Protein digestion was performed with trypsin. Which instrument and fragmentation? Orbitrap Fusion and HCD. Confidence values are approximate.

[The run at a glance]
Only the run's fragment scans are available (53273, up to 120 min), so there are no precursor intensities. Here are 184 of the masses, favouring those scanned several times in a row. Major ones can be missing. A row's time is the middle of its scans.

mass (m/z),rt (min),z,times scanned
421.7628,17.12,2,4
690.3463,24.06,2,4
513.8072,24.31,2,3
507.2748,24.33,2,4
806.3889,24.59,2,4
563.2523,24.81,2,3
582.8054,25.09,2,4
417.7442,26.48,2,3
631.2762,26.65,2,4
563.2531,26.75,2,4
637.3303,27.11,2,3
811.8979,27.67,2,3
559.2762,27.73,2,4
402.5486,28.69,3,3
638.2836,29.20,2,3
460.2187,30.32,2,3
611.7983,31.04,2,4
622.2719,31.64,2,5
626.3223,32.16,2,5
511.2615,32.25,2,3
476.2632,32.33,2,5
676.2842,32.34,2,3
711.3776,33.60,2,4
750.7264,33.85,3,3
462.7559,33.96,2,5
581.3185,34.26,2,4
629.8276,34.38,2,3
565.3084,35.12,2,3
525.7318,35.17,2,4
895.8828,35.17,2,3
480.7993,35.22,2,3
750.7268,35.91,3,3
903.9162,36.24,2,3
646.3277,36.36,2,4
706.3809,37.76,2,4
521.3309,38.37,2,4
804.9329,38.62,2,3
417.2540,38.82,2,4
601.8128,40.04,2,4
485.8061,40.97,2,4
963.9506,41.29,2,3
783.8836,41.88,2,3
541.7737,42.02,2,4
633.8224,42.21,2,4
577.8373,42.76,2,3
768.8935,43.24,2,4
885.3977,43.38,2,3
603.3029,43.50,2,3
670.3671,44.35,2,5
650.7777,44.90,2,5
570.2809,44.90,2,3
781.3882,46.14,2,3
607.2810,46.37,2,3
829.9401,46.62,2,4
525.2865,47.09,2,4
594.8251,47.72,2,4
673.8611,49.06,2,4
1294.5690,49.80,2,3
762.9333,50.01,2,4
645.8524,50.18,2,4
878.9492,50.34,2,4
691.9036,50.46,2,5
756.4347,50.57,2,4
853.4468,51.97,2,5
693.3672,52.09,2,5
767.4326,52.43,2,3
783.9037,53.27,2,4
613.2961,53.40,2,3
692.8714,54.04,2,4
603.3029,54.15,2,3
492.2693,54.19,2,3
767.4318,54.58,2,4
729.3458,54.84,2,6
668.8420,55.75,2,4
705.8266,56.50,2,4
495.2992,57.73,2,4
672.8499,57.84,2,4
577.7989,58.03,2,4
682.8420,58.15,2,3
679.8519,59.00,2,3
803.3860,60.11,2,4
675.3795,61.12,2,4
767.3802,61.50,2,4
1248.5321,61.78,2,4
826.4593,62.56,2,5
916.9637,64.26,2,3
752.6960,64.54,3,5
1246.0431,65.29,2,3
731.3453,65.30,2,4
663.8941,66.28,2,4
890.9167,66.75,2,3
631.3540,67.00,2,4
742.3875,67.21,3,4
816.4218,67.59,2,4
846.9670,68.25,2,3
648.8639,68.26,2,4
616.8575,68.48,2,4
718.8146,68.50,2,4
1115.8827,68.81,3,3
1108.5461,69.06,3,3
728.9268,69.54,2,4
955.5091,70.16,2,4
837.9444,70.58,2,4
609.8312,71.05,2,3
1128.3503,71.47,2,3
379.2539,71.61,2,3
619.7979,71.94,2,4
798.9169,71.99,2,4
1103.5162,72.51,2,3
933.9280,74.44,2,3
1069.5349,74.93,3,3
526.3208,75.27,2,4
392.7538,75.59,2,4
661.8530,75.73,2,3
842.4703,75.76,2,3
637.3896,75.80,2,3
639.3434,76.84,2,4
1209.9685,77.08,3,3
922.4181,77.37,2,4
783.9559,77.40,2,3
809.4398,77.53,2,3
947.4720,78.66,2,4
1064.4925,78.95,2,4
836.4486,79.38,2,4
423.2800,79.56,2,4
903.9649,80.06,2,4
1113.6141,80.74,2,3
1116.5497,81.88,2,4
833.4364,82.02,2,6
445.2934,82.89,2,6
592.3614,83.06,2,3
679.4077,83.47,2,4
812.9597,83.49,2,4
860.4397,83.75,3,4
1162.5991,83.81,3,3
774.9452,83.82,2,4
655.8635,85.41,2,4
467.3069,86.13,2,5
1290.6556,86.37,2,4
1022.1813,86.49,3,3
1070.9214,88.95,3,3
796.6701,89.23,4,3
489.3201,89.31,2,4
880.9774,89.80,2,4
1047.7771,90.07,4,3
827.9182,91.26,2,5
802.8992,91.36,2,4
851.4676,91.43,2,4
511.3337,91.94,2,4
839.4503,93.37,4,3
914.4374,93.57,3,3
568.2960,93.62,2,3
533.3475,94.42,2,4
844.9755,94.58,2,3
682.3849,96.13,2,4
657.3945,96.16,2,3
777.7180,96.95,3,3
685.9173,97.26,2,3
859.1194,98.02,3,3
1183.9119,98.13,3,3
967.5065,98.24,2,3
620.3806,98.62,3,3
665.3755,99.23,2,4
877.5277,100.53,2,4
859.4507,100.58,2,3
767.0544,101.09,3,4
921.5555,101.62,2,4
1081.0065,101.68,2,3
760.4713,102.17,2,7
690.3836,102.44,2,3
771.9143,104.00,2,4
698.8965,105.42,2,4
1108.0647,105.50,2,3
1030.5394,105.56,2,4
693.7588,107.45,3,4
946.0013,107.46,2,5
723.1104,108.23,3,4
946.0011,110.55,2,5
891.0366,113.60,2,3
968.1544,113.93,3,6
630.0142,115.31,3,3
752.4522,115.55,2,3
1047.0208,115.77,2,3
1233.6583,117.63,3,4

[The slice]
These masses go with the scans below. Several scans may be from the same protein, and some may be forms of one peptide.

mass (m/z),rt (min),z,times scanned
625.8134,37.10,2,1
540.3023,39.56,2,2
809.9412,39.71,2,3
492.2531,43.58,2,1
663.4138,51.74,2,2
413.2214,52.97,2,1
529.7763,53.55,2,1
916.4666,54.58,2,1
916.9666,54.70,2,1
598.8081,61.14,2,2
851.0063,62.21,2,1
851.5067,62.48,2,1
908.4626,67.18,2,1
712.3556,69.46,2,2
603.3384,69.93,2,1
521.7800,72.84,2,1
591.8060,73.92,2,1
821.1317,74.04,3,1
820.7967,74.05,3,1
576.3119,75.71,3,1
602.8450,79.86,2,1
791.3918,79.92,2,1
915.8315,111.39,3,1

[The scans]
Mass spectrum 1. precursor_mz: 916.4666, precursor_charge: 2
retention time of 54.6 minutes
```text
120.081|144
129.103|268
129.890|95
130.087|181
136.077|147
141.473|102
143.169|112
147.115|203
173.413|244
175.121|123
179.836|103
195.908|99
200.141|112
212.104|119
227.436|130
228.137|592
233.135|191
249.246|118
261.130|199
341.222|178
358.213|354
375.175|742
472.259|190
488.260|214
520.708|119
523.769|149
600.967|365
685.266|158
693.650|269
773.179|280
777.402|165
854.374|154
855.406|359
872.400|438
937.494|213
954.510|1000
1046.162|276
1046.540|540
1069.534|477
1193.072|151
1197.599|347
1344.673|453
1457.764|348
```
Sequence: VQM(ox)IFQDPANSLNPNK [secure]
Fragment matches: y1 = 147.115 | y3 = 358.213 | y4 = 472.259 | y9 = 954.510 | y10 = 1069.534 | y11 = 1197.599 | y12 = 1344.673 | y13 = 1457.764 | b2 = 228.137 | b3 = 375.175 | b4 = 488.260 | y1-18 = 129.103 | y1-17 = 130.087 | y9-17 = 937.494 | a2 = 200.141 | int. NP = 212.104 | int. M(ox)I-28 = 233.135 | int. M(ox)I = 261.130 | Imm-F = 120.081

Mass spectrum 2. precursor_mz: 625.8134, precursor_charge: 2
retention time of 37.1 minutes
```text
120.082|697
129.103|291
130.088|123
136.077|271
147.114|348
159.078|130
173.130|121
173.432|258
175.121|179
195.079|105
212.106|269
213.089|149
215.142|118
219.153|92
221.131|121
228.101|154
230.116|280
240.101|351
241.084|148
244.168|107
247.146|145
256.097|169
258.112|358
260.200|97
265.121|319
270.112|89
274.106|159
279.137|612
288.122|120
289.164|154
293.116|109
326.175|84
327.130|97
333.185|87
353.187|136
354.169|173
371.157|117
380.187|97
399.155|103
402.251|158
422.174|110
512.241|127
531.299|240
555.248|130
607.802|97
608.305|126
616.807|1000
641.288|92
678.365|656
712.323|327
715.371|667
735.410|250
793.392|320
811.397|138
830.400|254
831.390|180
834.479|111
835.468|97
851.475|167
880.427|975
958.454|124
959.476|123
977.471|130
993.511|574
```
Sequence: QEISDFEINR [secure]
Fragment matches: y1 = 175.121 | y2 = 289.164 | y3 = 402.251 | y4 = 531.299 | y5 = 678.365 | y6 = 793.392 | y7 = 880.427 | y8 = 993.511 | b2 = 258.112 | b2-18 = 240.101 | b2-17 = 241.084 | b3-18 = 353.187 | b3-17 = 354.169 | b5-18 = 555.248 | a2 = 230.116 | precursor-18^2 = 616.807 | Imm-F = 120.082

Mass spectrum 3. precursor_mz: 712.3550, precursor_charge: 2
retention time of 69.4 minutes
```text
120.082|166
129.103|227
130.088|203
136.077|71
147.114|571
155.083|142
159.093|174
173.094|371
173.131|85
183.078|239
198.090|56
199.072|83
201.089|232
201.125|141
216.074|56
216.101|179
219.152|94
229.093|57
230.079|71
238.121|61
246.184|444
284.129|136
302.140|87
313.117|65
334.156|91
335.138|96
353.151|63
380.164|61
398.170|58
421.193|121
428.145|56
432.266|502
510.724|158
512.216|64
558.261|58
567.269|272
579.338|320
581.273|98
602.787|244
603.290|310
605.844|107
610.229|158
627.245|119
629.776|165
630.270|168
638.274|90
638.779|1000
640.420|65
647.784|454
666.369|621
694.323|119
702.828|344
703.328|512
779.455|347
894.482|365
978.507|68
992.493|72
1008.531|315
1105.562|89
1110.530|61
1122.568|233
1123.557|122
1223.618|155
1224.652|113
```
Sequence: EATNNDLSFWVK [secure]
Fragment matches: y1 = 147.114 | y2 = 246.184 | y3 = 432.266 | y4 = 579.338 | y5 = 666.369 | y6 = 779.455 | y7 = 894.482 | y8 = 1008.531 | y9 = 1122.568 | y10 = 1223.618 | b2 = 201.089 | b3 = 302.140 | y1-18 = 129.103 | y1-17 = 130.088 | b2-18 = 183.078 | b3-18 = 284.129 | b4-18 = 398.170 | b5-18 = 512.216 | b6-18 = 627.245 | a2 = 173.094 | int. LS-28 = 173.131 | int. TN-18 = 198.090 | int. LS = 201.125 | int. TN = 216.101 | int. ND = 230.079 | int. SFW = 421.193 | Imm-F = 120.082 | Imm-W = 159.093

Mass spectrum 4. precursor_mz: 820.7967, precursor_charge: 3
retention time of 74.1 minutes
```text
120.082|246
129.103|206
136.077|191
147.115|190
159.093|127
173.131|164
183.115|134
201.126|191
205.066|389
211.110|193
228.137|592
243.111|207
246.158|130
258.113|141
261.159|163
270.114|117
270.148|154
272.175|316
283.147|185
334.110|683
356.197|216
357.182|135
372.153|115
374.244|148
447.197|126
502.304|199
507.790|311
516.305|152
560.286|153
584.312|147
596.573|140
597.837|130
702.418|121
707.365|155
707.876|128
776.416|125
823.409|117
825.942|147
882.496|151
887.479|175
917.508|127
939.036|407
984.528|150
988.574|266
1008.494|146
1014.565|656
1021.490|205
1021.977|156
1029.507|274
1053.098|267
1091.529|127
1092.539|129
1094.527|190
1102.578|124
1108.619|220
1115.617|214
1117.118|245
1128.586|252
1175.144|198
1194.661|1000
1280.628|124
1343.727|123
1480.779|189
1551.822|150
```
Sequence: INQEVIIVAHDLTPSQTVQLNK [secure]
Fragment matches: y1 = 147.115 | y2 = 261.159 | y3 = 374.244 | y4 = 502.304 | y6 = 702.418 | y8 = 917.508 | y9 = 1014.565 | y9^2 = 507.790 | y10 = 1115.617 | y12 = 1343.727 | y13 = 1480.779 | y14 = 1551.822 | y14^2 = 776.416 | y15^2 = 825.942 | y16^2 = 882.496 | y17^2 = 939.036 | y18^2 = 988.574 | y19^2 = 1053.098 | y20^2 = 1117.118 | b2 = 228.137 | b3 = 356.197 | b5 = 584.312 | y1-18 = 129.103 | y20-17^2 = 1108.619 | b2-17 = 211.110 | int. TV-28 = 173.131 | int. TV-18 = 183.115 | int. TV = 201.126 | int. NQ = 243.111 | int. QE = 258.113 | int. QEV = 357.182 | int. NQE = 372.153

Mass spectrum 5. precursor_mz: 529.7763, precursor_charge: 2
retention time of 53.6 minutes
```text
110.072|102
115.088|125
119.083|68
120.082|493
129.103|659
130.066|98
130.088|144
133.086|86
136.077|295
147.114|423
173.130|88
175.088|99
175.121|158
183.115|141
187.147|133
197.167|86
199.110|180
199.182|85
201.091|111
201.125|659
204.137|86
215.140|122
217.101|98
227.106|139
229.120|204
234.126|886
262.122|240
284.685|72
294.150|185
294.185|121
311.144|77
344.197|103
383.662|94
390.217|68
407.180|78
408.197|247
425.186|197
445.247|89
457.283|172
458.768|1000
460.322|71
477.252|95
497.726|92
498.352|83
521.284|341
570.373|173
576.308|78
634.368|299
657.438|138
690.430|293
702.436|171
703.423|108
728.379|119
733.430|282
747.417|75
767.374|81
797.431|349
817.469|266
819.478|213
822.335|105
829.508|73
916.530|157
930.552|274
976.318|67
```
Sequence: NFYLLGM(ox)GK [secure]
Fragment matches: y1 = 147.114 | y2 = 204.137 | y4 = 408.197 | y5 = 521.284 | y6 = 634.368 | y7 = 797.431 | b2 = 262.122 | b3 = 425.186 | y1-18 = 129.103 | y1-17 = 130.088 | y4-64 = 344.197 | y5-64 = 457.283 | y7-64 = 733.430 | b3-18 = 407.180 | a2 = 234.126 | Imm-F = 120.082 | Imm-Y = 136.077

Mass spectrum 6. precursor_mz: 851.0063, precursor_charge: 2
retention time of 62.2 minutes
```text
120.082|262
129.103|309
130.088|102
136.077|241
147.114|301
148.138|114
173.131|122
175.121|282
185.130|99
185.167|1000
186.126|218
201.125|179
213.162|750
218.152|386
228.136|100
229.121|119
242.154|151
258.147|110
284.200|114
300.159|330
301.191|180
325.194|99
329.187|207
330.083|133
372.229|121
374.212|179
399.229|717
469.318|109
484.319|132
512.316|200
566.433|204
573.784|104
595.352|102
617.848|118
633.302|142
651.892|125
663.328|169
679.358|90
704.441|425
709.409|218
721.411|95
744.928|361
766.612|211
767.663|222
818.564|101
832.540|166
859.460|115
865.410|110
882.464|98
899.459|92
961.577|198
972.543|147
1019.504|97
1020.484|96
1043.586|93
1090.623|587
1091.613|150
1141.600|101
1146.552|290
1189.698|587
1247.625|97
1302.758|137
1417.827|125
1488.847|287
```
Sequence: VIADIVEEKPYLIAK [secure]
Fragment matches: y1 = 147.114 | y2 = 218.152 | y6 = 704.441 | y7 = 832.540 | y8 = 961.577 | y9 = 1090.623 | y10 = 1189.698 | y10^2 = 595.352 | y11^2 = 651.892 | y12^2 = 709.409 | y13 = 1488.847 | y13^2 = 744.928 | b2 = 213.162 | b3 = 284.200 | b4 = 399.229 | b5 = 512.316 | y1-18 = 129.103 | y1-17 = 130.088 | y2-17 = 201.125 | a2 = 185.167 | a5 = 484.319 | int. IA = 185.130 | int. DI = 229.121 | int. EK = 258.147 | int. IAD = 300.159 | int. PYL = 374.212 | Imm-Y = 136.077

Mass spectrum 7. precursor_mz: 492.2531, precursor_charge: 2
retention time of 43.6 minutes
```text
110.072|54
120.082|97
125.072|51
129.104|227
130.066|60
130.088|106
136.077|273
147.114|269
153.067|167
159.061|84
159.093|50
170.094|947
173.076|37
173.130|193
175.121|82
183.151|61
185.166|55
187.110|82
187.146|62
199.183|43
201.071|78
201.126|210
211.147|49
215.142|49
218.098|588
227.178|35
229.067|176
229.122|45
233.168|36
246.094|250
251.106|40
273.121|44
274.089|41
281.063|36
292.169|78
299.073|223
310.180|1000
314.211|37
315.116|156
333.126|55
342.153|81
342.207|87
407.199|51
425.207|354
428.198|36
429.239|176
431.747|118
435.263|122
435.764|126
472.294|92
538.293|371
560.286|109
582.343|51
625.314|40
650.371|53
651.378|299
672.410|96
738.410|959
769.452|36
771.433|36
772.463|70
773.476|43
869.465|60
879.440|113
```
Sequence: NMSILDYK [secure]
Fragment matches: y1 = 147.114 | y2 = 310.180 | y3 = 425.207 | y4 = 538.293 | y5 = 651.378 | y6 = 738.410 | b2 = 246.094 | b3 = 333.126 | y1-18 = 129.104 | y1-17 = 130.088 | y2-18 = 292.169 | y3-18 = 407.199 | b2-17 = 229.067 | b3-18 = 315.116 | b4-18 = 428.198 | a2 = 218.098 | int. SI-28 = 173.130 | int. IL-28 = 199.183 | int. SI = 201.126 | int. IL = 227.178 | int. LD = 229.122 | int. SIL = 314.211 | int. ILD = 342.207 | int. SILD = 429.239 | Imm-Y = 136.077

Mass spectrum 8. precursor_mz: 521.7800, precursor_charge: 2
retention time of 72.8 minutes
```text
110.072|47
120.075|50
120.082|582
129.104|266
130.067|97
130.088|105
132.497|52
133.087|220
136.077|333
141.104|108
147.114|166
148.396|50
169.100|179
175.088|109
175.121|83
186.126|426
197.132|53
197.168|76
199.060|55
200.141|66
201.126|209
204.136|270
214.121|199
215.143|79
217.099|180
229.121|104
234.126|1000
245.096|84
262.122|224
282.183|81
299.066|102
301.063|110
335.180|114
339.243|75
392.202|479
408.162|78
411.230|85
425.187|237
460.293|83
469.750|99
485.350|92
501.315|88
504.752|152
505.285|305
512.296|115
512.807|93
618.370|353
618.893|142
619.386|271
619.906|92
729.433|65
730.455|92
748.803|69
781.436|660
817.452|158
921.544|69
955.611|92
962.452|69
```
Compared with scan 5, the neutral mass is about 15.99 Da lighter. Recurring here: scan 5's b2, b3, y1 and y2. Moved by the same mass: scan 5's y4 to 392.202, y5 to 505.285, y6 to 618.370, y7 to 781.436.
Sequence: NFYLLGMGK [secure]
Fragment matches: y1 = 147.114 | y2 = 204.136 | y3 = 335.180 | y4 = 392.202 | y5 = 505.285 | y6 = 618.370 | y7 = 781.436 | b2 = 262.122 | b3 = 425.187 | y1-18 = 129.104 | y1-17 = 130.088 | y2-18 = 186.126 | b2-17 = 245.096 | b3-17 = 408.162 | a2 = 234.126 | Imm-F = 120.082 | Imm-Y = 136.077

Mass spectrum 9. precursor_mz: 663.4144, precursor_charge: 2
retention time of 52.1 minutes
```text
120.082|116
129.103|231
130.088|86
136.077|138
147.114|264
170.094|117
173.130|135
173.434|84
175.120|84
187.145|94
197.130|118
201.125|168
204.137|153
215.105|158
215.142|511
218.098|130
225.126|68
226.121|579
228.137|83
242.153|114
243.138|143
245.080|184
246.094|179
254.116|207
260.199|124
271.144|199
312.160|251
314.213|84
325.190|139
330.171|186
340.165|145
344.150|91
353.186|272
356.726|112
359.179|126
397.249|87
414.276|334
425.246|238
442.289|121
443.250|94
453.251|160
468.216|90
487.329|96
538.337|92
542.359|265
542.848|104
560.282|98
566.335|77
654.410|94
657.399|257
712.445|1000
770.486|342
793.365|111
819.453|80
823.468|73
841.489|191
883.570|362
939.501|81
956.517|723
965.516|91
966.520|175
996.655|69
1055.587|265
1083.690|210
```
Sequence: EISLLIDKPIGK [secure]
Fragment matches: y1 = 147.114 | y2 = 204.137 | y4 = 414.276 | y6 = 657.399 | y7 = 770.486 | y8 = 883.570 | y8^2 = 442.289 | y9 = 996.655 | y10 = 1083.690 | b2 = 243.138 | b3 = 330.171 | b4 = 443.250 | y1-18 = 129.103 | y1-17 = 130.088 | y4-17 = 397.249 | b2-18 = 225.126 | b3-18 = 312.160 | b4-18 = 425.246 | a2 = 215.142 | precursor-18^2 = 654.410 | int. ISL = 314.213

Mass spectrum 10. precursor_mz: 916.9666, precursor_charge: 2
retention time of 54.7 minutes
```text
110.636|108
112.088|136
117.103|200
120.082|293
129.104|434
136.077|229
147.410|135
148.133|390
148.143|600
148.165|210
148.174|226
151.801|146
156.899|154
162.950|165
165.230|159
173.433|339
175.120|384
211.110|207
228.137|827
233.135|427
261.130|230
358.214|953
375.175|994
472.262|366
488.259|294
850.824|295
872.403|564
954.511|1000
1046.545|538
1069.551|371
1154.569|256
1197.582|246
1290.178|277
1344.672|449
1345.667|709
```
Sequence: VQM(ox)IFQDPANSLNPNK at M+1 [probable]
Fragment matches: y3 = 358.214 | y4 = 472.262 | y9 = 954.511 | y12 = 1344.672 | b2 = 228.137 | b3 = 375.175 | b4 = 488.259 | y1-18 = 129.104 | b2-17 = 211.110 | Imm-F = 120.082 | y12+i = 1345.667

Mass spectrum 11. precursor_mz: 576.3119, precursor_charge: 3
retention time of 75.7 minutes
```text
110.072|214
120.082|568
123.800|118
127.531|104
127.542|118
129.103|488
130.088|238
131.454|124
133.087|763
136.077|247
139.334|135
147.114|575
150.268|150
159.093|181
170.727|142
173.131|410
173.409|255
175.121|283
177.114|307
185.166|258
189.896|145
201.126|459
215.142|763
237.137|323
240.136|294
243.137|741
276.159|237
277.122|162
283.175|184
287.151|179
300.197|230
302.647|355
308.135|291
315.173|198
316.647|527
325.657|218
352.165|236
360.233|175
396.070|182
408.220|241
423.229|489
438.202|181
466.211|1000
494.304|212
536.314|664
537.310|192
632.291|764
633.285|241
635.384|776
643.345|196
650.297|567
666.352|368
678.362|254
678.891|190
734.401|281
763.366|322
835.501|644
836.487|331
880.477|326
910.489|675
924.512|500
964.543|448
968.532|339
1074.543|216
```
Sequence: VHDNPSIESLVLFEK [secure]
Fragment matches: y1 = 147.114 | y2 = 276.159 | y3 = 423.229 | y4 = 536.314 | y5 = 635.384 | y7 = 835.501 | y8 = 964.543 | b2 = 237.137 | b3 = 352.165 | b4 = 466.211 | b6 = 650.297 | y1-18 = 129.103 | y1-17 = 130.088 | b6-18 = 632.291 | b6-18^2 = 316.647 | b8-17^2 = 438.202 | b10-18 = 1074.543 | int. SI-28 = 173.131 | int. SI = 201.126 | int. IE-28 = 215.142 | int. IE = 243.137 | int. FE = 277.122 | int. SLV = 300.197 | int. VLF = 360.233 | Imm-H = 110.072 | Imm-F = 120.082

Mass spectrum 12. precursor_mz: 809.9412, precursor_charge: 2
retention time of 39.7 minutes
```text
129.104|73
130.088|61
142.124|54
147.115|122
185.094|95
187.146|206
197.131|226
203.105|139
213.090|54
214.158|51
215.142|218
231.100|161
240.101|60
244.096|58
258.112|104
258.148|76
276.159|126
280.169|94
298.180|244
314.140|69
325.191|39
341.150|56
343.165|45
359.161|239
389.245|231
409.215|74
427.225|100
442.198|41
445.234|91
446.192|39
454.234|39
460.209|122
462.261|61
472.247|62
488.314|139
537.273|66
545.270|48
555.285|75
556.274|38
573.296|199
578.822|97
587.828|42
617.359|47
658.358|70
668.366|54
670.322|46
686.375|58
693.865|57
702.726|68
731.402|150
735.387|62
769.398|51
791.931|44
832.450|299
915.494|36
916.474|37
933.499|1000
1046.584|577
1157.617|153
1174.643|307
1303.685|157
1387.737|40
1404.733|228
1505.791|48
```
Sequence: ITTEQITTNEVLEK [secure]
Fragment matches: y1 = 147.115 | y2 = 276.159 | y3 = 389.245 | y4 = 488.314 | y5 = 617.359 | y6 = 731.402 | y7 = 832.450 | y8 = 933.499 | y9 = 1046.584 | y10 = 1174.643 | y10^2 = 587.828 | y11 = 1303.685 | y12 = 1404.733 | y13 = 1505.791 | b2 = 215.142 | b4 = 445.234 | b5 = 573.296 | b6 = 686.375 | y1-18 = 129.104 | y1-17 = 130.088 | y2-18 = 258.148 | y8-18 = 915.494 | y8-17 = 916.474 | y10-17 = 1157.617 | y10-18^2 = 578.822 | y12-18^2 = 693.865 | b2-18 = 197.131 | b3-18 = 298.180 | b4-18 = 427.225 | b5-18 = 555.285 | b6-18 = 668.366 | a2 = 187.146 | int. TT-18 = 185.094 | int. TT = 203.105 | int. TE-18 = 213.090 | int. TE = 231.100 | int. EQ-18 = 240.101 | int. NE = 244.096 | int. EQ = 258.112 | int. TEQ-18 = 341.150 | int. NEV = 343.165 | int. TEQ = 359.161 | int. TTNE = 446.192 | int. TTEQ = 460.209 | int. TEQI = 472.247

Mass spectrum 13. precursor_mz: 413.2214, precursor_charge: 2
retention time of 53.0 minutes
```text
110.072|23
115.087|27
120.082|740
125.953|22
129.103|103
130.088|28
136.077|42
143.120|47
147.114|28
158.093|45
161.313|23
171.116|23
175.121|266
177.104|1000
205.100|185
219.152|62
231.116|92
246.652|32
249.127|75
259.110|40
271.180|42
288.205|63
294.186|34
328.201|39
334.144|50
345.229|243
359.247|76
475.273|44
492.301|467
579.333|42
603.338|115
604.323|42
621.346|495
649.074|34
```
Sequence: GFEFGLR [secure]
Fragment matches: y1 = 175.121 | y2 = 288.205 | y3 = 345.229 | y4 = 492.301 | y4^2 = 246.652 | y5 = 621.346 | b2 = 205.100 | b3 = 334.144 | y1-17 = 158.093 | y2-17 = 271.180 | y3-17 = 328.201 | y4-17 = 475.273 | y5-18 = 603.338 | y5-17 = 604.323 | a2 = 177.104 | int. GL-28 = 143.120 | int. GL = 171.116 | Imm-F = 120.082

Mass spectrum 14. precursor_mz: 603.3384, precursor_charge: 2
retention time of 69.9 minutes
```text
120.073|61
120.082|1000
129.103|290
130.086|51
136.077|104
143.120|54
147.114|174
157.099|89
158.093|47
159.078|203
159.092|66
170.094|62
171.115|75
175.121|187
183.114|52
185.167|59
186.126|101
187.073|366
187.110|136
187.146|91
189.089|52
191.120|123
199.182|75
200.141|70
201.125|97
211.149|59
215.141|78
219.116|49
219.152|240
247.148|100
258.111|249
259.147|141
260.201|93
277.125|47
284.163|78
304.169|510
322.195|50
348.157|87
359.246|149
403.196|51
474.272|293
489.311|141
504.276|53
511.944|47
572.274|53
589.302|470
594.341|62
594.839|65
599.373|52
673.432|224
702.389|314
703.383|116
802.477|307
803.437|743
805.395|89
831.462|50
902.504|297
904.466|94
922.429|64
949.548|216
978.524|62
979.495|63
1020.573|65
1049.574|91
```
Sequence: GVFVTLN(deam)DALR [secure]
Fragment matches: y1 = 175.121 | y3 = 359.246 | y4 = 474.272 | y5 = 589.302 | y6 = 702.389 | y7 = 803.437 | y8 = 902.504 | y9 = 1049.574 | b2 = 157.099 | b3 = 304.169 | y1-17 = 158.093 | y5-17 = 572.274 | a2 = 129.103 | int. DA-28 = 159.078 | int. VT-18 = 183.114 | int. DA = 187.073 | int. TL-28 = 187.146 | int. VT = 201.125 | int. TL = 215.141 | int. VF-28 = 219.152 | int. VF = 247.148 | Imm-F = 120.082

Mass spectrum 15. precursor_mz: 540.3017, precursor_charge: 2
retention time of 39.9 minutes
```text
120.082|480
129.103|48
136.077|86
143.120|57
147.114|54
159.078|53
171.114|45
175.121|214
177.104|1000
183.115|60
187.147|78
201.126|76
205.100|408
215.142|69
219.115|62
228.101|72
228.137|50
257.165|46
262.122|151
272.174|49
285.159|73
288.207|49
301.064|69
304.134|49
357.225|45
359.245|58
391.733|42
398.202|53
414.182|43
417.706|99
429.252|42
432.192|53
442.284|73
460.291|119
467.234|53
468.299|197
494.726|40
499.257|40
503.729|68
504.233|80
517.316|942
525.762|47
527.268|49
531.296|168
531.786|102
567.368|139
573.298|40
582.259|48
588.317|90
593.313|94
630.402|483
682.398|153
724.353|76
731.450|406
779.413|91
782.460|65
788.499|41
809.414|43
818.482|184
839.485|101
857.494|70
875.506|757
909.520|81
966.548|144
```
Sequence: GFGSTIGTALR [secure]
Fragment matches: y1 = 175.121 | y2 = 288.207 | y3 = 359.245 | y4 = 460.291 | y5 = 517.316 | y6 = 630.402 | y7 = 731.450 | y8 = 818.482 | y9 = 875.506 | b2 = 205.100 | b3 = 262.122 | y4-18 = 442.284 | y7-18^2 = 357.225 | y9-18 = 857.494 | y9-18^2 = 429.252 | b5-18 = 432.192 | a2 = 177.104 | precursor-18^2 = 531.296 | precursor-17^2 = 531.786 | int. GT = 159.078 | int. TI-28 = 187.147 | int. TI = 215.142 | Imm-F = 120.082
Likely interfering peptide: IGGGIDVPVPR (2+), giving b2 = 171.114 | b3 = 228.137 | y2 = 272.174 | b4 = 285.159 | y4 = 468.299 | y5 = 567.368 | y6 = 682.398 | y9 = 909.520 | y10 = 966.548

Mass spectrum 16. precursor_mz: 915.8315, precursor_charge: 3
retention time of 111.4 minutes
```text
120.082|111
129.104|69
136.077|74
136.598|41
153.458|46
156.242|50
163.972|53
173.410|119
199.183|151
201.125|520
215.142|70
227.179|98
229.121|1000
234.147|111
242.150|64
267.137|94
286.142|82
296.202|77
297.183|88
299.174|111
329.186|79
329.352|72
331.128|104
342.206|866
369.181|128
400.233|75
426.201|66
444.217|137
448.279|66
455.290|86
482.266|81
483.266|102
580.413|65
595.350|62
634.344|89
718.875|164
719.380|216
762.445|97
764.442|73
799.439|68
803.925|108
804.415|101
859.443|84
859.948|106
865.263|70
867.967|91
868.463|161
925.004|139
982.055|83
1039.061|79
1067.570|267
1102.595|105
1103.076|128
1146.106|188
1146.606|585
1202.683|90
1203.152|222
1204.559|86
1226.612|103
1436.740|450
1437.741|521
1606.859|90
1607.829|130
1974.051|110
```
Sequence: DLLISAGDLIQGLPLSDFDKGETISK [probable]
Fragment matches: y2 = 234.147 | y4 = 448.279 | y6 = 634.344 | y7 = 762.445 | y11 = 1226.612 | y13 = 1436.740 | y13^2 = 718.875 | y15 = 1606.859 | y15^2 = 803.925 | y16^2 = 867.967 | y21^2 = 1102.595 | y22^2 = 1146.106 | b2 = 229.121 | b3 = 342.206 | b4 = 455.290 | y1-18 = 129.104 | y16-17^2 = 859.443 | b6-18 = 595.350 | a2 = 201.125 | int. LL-28 = 199.183 | int. TI = 215.142 | int. LL = 227.179 | int. GDL = 286.142 | int. IQG = 299.174 | int. ISAG = 329.186 | int. SAGD = 331.128 | Imm-F = 120.082 | y13^2+i = 719.380 | y16-17^2+i = 859.948 | y16^2+i = 868.463 | y13+i = 1437.741

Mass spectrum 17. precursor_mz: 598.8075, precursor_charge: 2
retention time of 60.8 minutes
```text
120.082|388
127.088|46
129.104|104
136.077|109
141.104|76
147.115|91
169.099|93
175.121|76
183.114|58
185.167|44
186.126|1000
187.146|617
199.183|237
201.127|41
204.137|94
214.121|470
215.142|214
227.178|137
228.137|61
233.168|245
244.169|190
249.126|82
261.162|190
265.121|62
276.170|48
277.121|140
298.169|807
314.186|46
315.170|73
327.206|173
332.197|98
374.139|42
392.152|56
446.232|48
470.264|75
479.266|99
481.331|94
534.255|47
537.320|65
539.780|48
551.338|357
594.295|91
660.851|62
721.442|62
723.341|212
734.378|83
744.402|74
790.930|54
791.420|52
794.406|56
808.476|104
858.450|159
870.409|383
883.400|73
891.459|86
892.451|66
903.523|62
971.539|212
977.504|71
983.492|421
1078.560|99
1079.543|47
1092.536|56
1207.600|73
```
Sequence: NVLFEDFQGK [secure]
Fragment matches: y1 = 147.115 | y2 = 204.137 | y3 = 332.197 | y4 = 479.266 | y5 = 594.295 | y6 = 723.341 | y7 = 870.409 | y8 = 983.492 | b2 = 214.121 | b3 = 327.206 | y1-18 = 129.104 | y3-18 = 314.186 | y3-17 = 315.170 | a2 = 186.126 | int. FED-18 = 374.139 | int. FED = 392.152 | Imm-F = 120.082

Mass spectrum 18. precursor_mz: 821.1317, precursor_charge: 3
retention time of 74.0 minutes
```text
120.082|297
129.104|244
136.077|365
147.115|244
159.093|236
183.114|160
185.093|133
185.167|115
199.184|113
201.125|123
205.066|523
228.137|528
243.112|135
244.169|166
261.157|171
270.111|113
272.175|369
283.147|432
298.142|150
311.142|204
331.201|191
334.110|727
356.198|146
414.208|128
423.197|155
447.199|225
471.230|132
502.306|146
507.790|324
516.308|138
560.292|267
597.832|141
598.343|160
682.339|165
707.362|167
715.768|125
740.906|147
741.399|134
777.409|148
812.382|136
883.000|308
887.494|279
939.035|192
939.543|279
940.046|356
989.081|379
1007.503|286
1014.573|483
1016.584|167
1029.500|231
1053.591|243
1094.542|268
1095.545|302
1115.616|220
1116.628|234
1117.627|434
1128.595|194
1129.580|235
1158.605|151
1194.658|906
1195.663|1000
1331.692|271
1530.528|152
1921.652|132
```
Sequence: INQEVIIVAHDLTPSQTVQLNK at M+1 [probable]
Fragment matches: y1 = 147.115 | y2 = 261.157 | y4 = 502.306 | y9 = 1014.573 | y9^2 = 507.790 | y10 = 1115.616 | y13^2 = 740.906 | y17^2 = 939.035 | b2 = 228.137 | b3 = 356.198 | b10 = 1117.627 | y1-18 = 129.104 | y17^2+i = 939.543 | y17^2+2i = 940.046 | y10+i = 1116.628

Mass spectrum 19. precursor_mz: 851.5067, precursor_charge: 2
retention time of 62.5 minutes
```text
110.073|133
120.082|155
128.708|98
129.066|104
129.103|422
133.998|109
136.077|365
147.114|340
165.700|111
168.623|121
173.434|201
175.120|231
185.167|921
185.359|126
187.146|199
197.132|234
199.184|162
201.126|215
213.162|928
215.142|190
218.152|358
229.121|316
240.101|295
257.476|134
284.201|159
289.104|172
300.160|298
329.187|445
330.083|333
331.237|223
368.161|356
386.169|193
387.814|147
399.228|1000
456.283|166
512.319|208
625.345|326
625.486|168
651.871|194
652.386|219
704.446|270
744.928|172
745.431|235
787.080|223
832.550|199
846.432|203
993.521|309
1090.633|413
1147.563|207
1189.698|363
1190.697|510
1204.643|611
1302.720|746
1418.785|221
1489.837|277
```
Sequence: VIADIVEEKPYLIAK at M+1 [secure]
Fragment matches: y1 = 147.114 | y2 = 218.152 | y3 = 331.237 | y6 = 704.446 | y7 = 832.550 | y9 = 1090.633 | y10 = 1189.698 | y13^2 = 744.928 | b2 = 213.162 | b3 = 284.201 | b4 = 399.228 | b5 = 512.319 | y1-18 = 129.103 | y2-17 = 201.126 | a2 = 185.167 | int. IAD = 300.160 | Imm-Y = 136.077 | y13^2+i = 745.431 | y10+i = 1190.697

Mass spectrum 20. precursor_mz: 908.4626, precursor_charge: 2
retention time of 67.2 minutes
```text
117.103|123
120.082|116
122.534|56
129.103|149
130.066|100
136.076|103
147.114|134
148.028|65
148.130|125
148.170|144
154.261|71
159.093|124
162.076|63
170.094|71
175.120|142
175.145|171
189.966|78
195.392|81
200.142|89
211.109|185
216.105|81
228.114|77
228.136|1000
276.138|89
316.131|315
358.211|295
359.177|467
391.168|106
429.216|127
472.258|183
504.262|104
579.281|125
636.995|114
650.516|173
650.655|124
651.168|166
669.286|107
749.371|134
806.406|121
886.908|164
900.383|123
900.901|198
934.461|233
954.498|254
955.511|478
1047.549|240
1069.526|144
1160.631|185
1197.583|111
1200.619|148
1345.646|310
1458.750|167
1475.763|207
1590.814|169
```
Against scan 1, the neutral mass is about 16.01 Da lighter. Recurring here: that scan's b2, y1, y3, y9, y10 and y11. Moved by the same mass: scan 1's b4 to 472.258.
Sequence: VQMIFQDPANSLNPNK [probable]
Fragment matches: y1 = 147.114 | y3 = 358.211 | y9 = 954.498 | y10 = 1069.526 | y11 = 1197.583 | b2 = 228.136 | b3 = 359.177 | b4 = 472.258 | y1-18 = 129.103 | b2-17 = 211.109 | a2 = 200.142 | Imm-F = 120.082

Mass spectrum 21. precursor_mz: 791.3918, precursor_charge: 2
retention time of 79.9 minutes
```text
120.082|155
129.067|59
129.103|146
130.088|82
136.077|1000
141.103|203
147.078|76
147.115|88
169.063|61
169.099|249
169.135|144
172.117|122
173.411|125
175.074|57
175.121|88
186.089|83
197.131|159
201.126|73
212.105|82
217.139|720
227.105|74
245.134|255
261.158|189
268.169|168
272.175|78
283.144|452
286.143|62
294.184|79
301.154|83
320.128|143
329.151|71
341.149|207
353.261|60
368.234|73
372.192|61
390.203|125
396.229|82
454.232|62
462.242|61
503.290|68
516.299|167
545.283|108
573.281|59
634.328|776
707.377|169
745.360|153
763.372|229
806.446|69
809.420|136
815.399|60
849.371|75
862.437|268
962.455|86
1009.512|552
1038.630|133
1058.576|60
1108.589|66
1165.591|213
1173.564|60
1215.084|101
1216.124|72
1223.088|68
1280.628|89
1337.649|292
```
Sequence: MLGDGVFVEPNEFK [secure]
Fragment matches: y1 = 147.115 | y2 = 294.184 | y5 = 634.328 | y6 = 763.372 | y7 = 862.437 | y8 = 1009.512 | y9 = 1108.589 | y10 = 1165.591 | y11 = 1280.628 | y12 = 1337.649 | b2 = 245.134 | b6 = 573.281 | y1-18 = 129.103 | y1-17 = 130.088 | y6-18 = 745.360 | a2 = 217.139 | a6 = 545.283 | int. LGD = 286.143 | int. GDGV = 329.151 | int. EPN = 341.149 | Imm-F = 120.082

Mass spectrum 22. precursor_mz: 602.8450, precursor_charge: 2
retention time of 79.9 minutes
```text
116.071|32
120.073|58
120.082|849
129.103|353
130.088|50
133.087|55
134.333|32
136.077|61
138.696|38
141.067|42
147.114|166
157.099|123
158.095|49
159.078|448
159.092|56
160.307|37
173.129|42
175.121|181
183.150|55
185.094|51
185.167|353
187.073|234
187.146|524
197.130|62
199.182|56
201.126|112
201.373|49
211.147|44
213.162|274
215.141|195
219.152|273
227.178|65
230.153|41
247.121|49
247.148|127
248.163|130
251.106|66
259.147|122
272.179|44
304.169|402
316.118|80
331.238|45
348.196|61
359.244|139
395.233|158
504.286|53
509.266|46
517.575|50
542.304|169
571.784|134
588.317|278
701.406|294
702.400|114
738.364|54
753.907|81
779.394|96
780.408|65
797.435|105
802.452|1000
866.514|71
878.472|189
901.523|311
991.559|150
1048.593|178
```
Against scan 14, this peptide measures about 0.99 Da lighter. Shared peaks include scan 14's b2, b3, y1 and y3. Moved by the same mass: that scan's y5 to 588.317, y6 to 701.406, y7 to 802.452, y8 to 901.523, y9 to 1048.593.
Sequence: GVFVTLNDALR [secure]
Fragment matches: y1 = 175.121 | y3 = 359.244 | y5 = 588.317 | y6 = 701.406 | y7 = 802.452 | y8 = 901.523 | y9 = 1048.593 | b2 = 157.099 | b3 = 304.169 | b5 = 504.286 | y1-17 = 158.095 | a2 = 129.103 | int. DA-28 = 159.078 | int. VT-28 = 173.129 | int. DA = 187.073 | int. TL-28 = 187.146 | int. TL-18 = 197.130 | int. VT = 201.126 | int. TL = 215.141 | int. VF-28 = 219.152 | int. VF = 247.148 | int. FVT = 348.196 | Imm-F = 120.082

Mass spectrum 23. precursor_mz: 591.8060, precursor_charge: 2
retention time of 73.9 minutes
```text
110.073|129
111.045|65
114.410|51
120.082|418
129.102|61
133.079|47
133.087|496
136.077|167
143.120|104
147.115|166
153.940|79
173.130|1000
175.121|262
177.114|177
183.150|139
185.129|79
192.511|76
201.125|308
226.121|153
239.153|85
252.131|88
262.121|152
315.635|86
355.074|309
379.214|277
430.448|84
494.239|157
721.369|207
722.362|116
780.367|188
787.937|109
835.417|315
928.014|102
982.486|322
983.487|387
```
Sequence: SIFNNLDGFR [secure]
Fragment matches: y1 = 175.121 | y3 = 379.214 | y4 = 494.239 | y6 = 721.369 | y7 = 835.417 | y8 = 982.486 | b2 = 201.125 | a2 = 173.130 | int. FN = 262.121 | Imm-F = 120.082 | y8+i = 983.487

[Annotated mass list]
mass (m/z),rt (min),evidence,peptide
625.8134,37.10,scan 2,QEISDFEINR
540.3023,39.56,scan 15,GFGSTIGTALR
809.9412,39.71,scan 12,ITTEQITTNEVLEK
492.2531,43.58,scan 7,NMSILDYK
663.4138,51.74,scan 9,EISLLIDKPIGK
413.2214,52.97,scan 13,GFEFGLR
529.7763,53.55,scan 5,NFYLLGM(ox)GK
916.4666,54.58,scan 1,VQM(ox)IFQDPANSLNPNK
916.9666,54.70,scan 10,VQM(ox)IFQDPANSLNPNK at M+1
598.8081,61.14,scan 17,NVLFEDFQGK
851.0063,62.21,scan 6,VIADIVEEKPYLIAK
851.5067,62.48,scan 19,VIADIVEEKPYLIAK at M+1
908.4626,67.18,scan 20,VQMIFQDPANSLNPNK
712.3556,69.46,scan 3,EATNNDLSFWVK
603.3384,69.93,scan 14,GVFVTLN(deam)DALR
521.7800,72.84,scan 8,NFYLLGMGK
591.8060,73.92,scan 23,SIFNNLDGFR
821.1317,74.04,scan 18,INQEVIIVAHDLTPSQTVQLNK at M+1
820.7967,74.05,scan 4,INQEVIIVAHDLTPSQTVQLNK
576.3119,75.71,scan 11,VHDNPSIESLVLFEK
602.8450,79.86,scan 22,GVFVTLNDALR
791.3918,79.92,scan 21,MLGDGVFVEPNEFK
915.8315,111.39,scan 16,DLLISAGDLIQGLPLSDFDKGETISK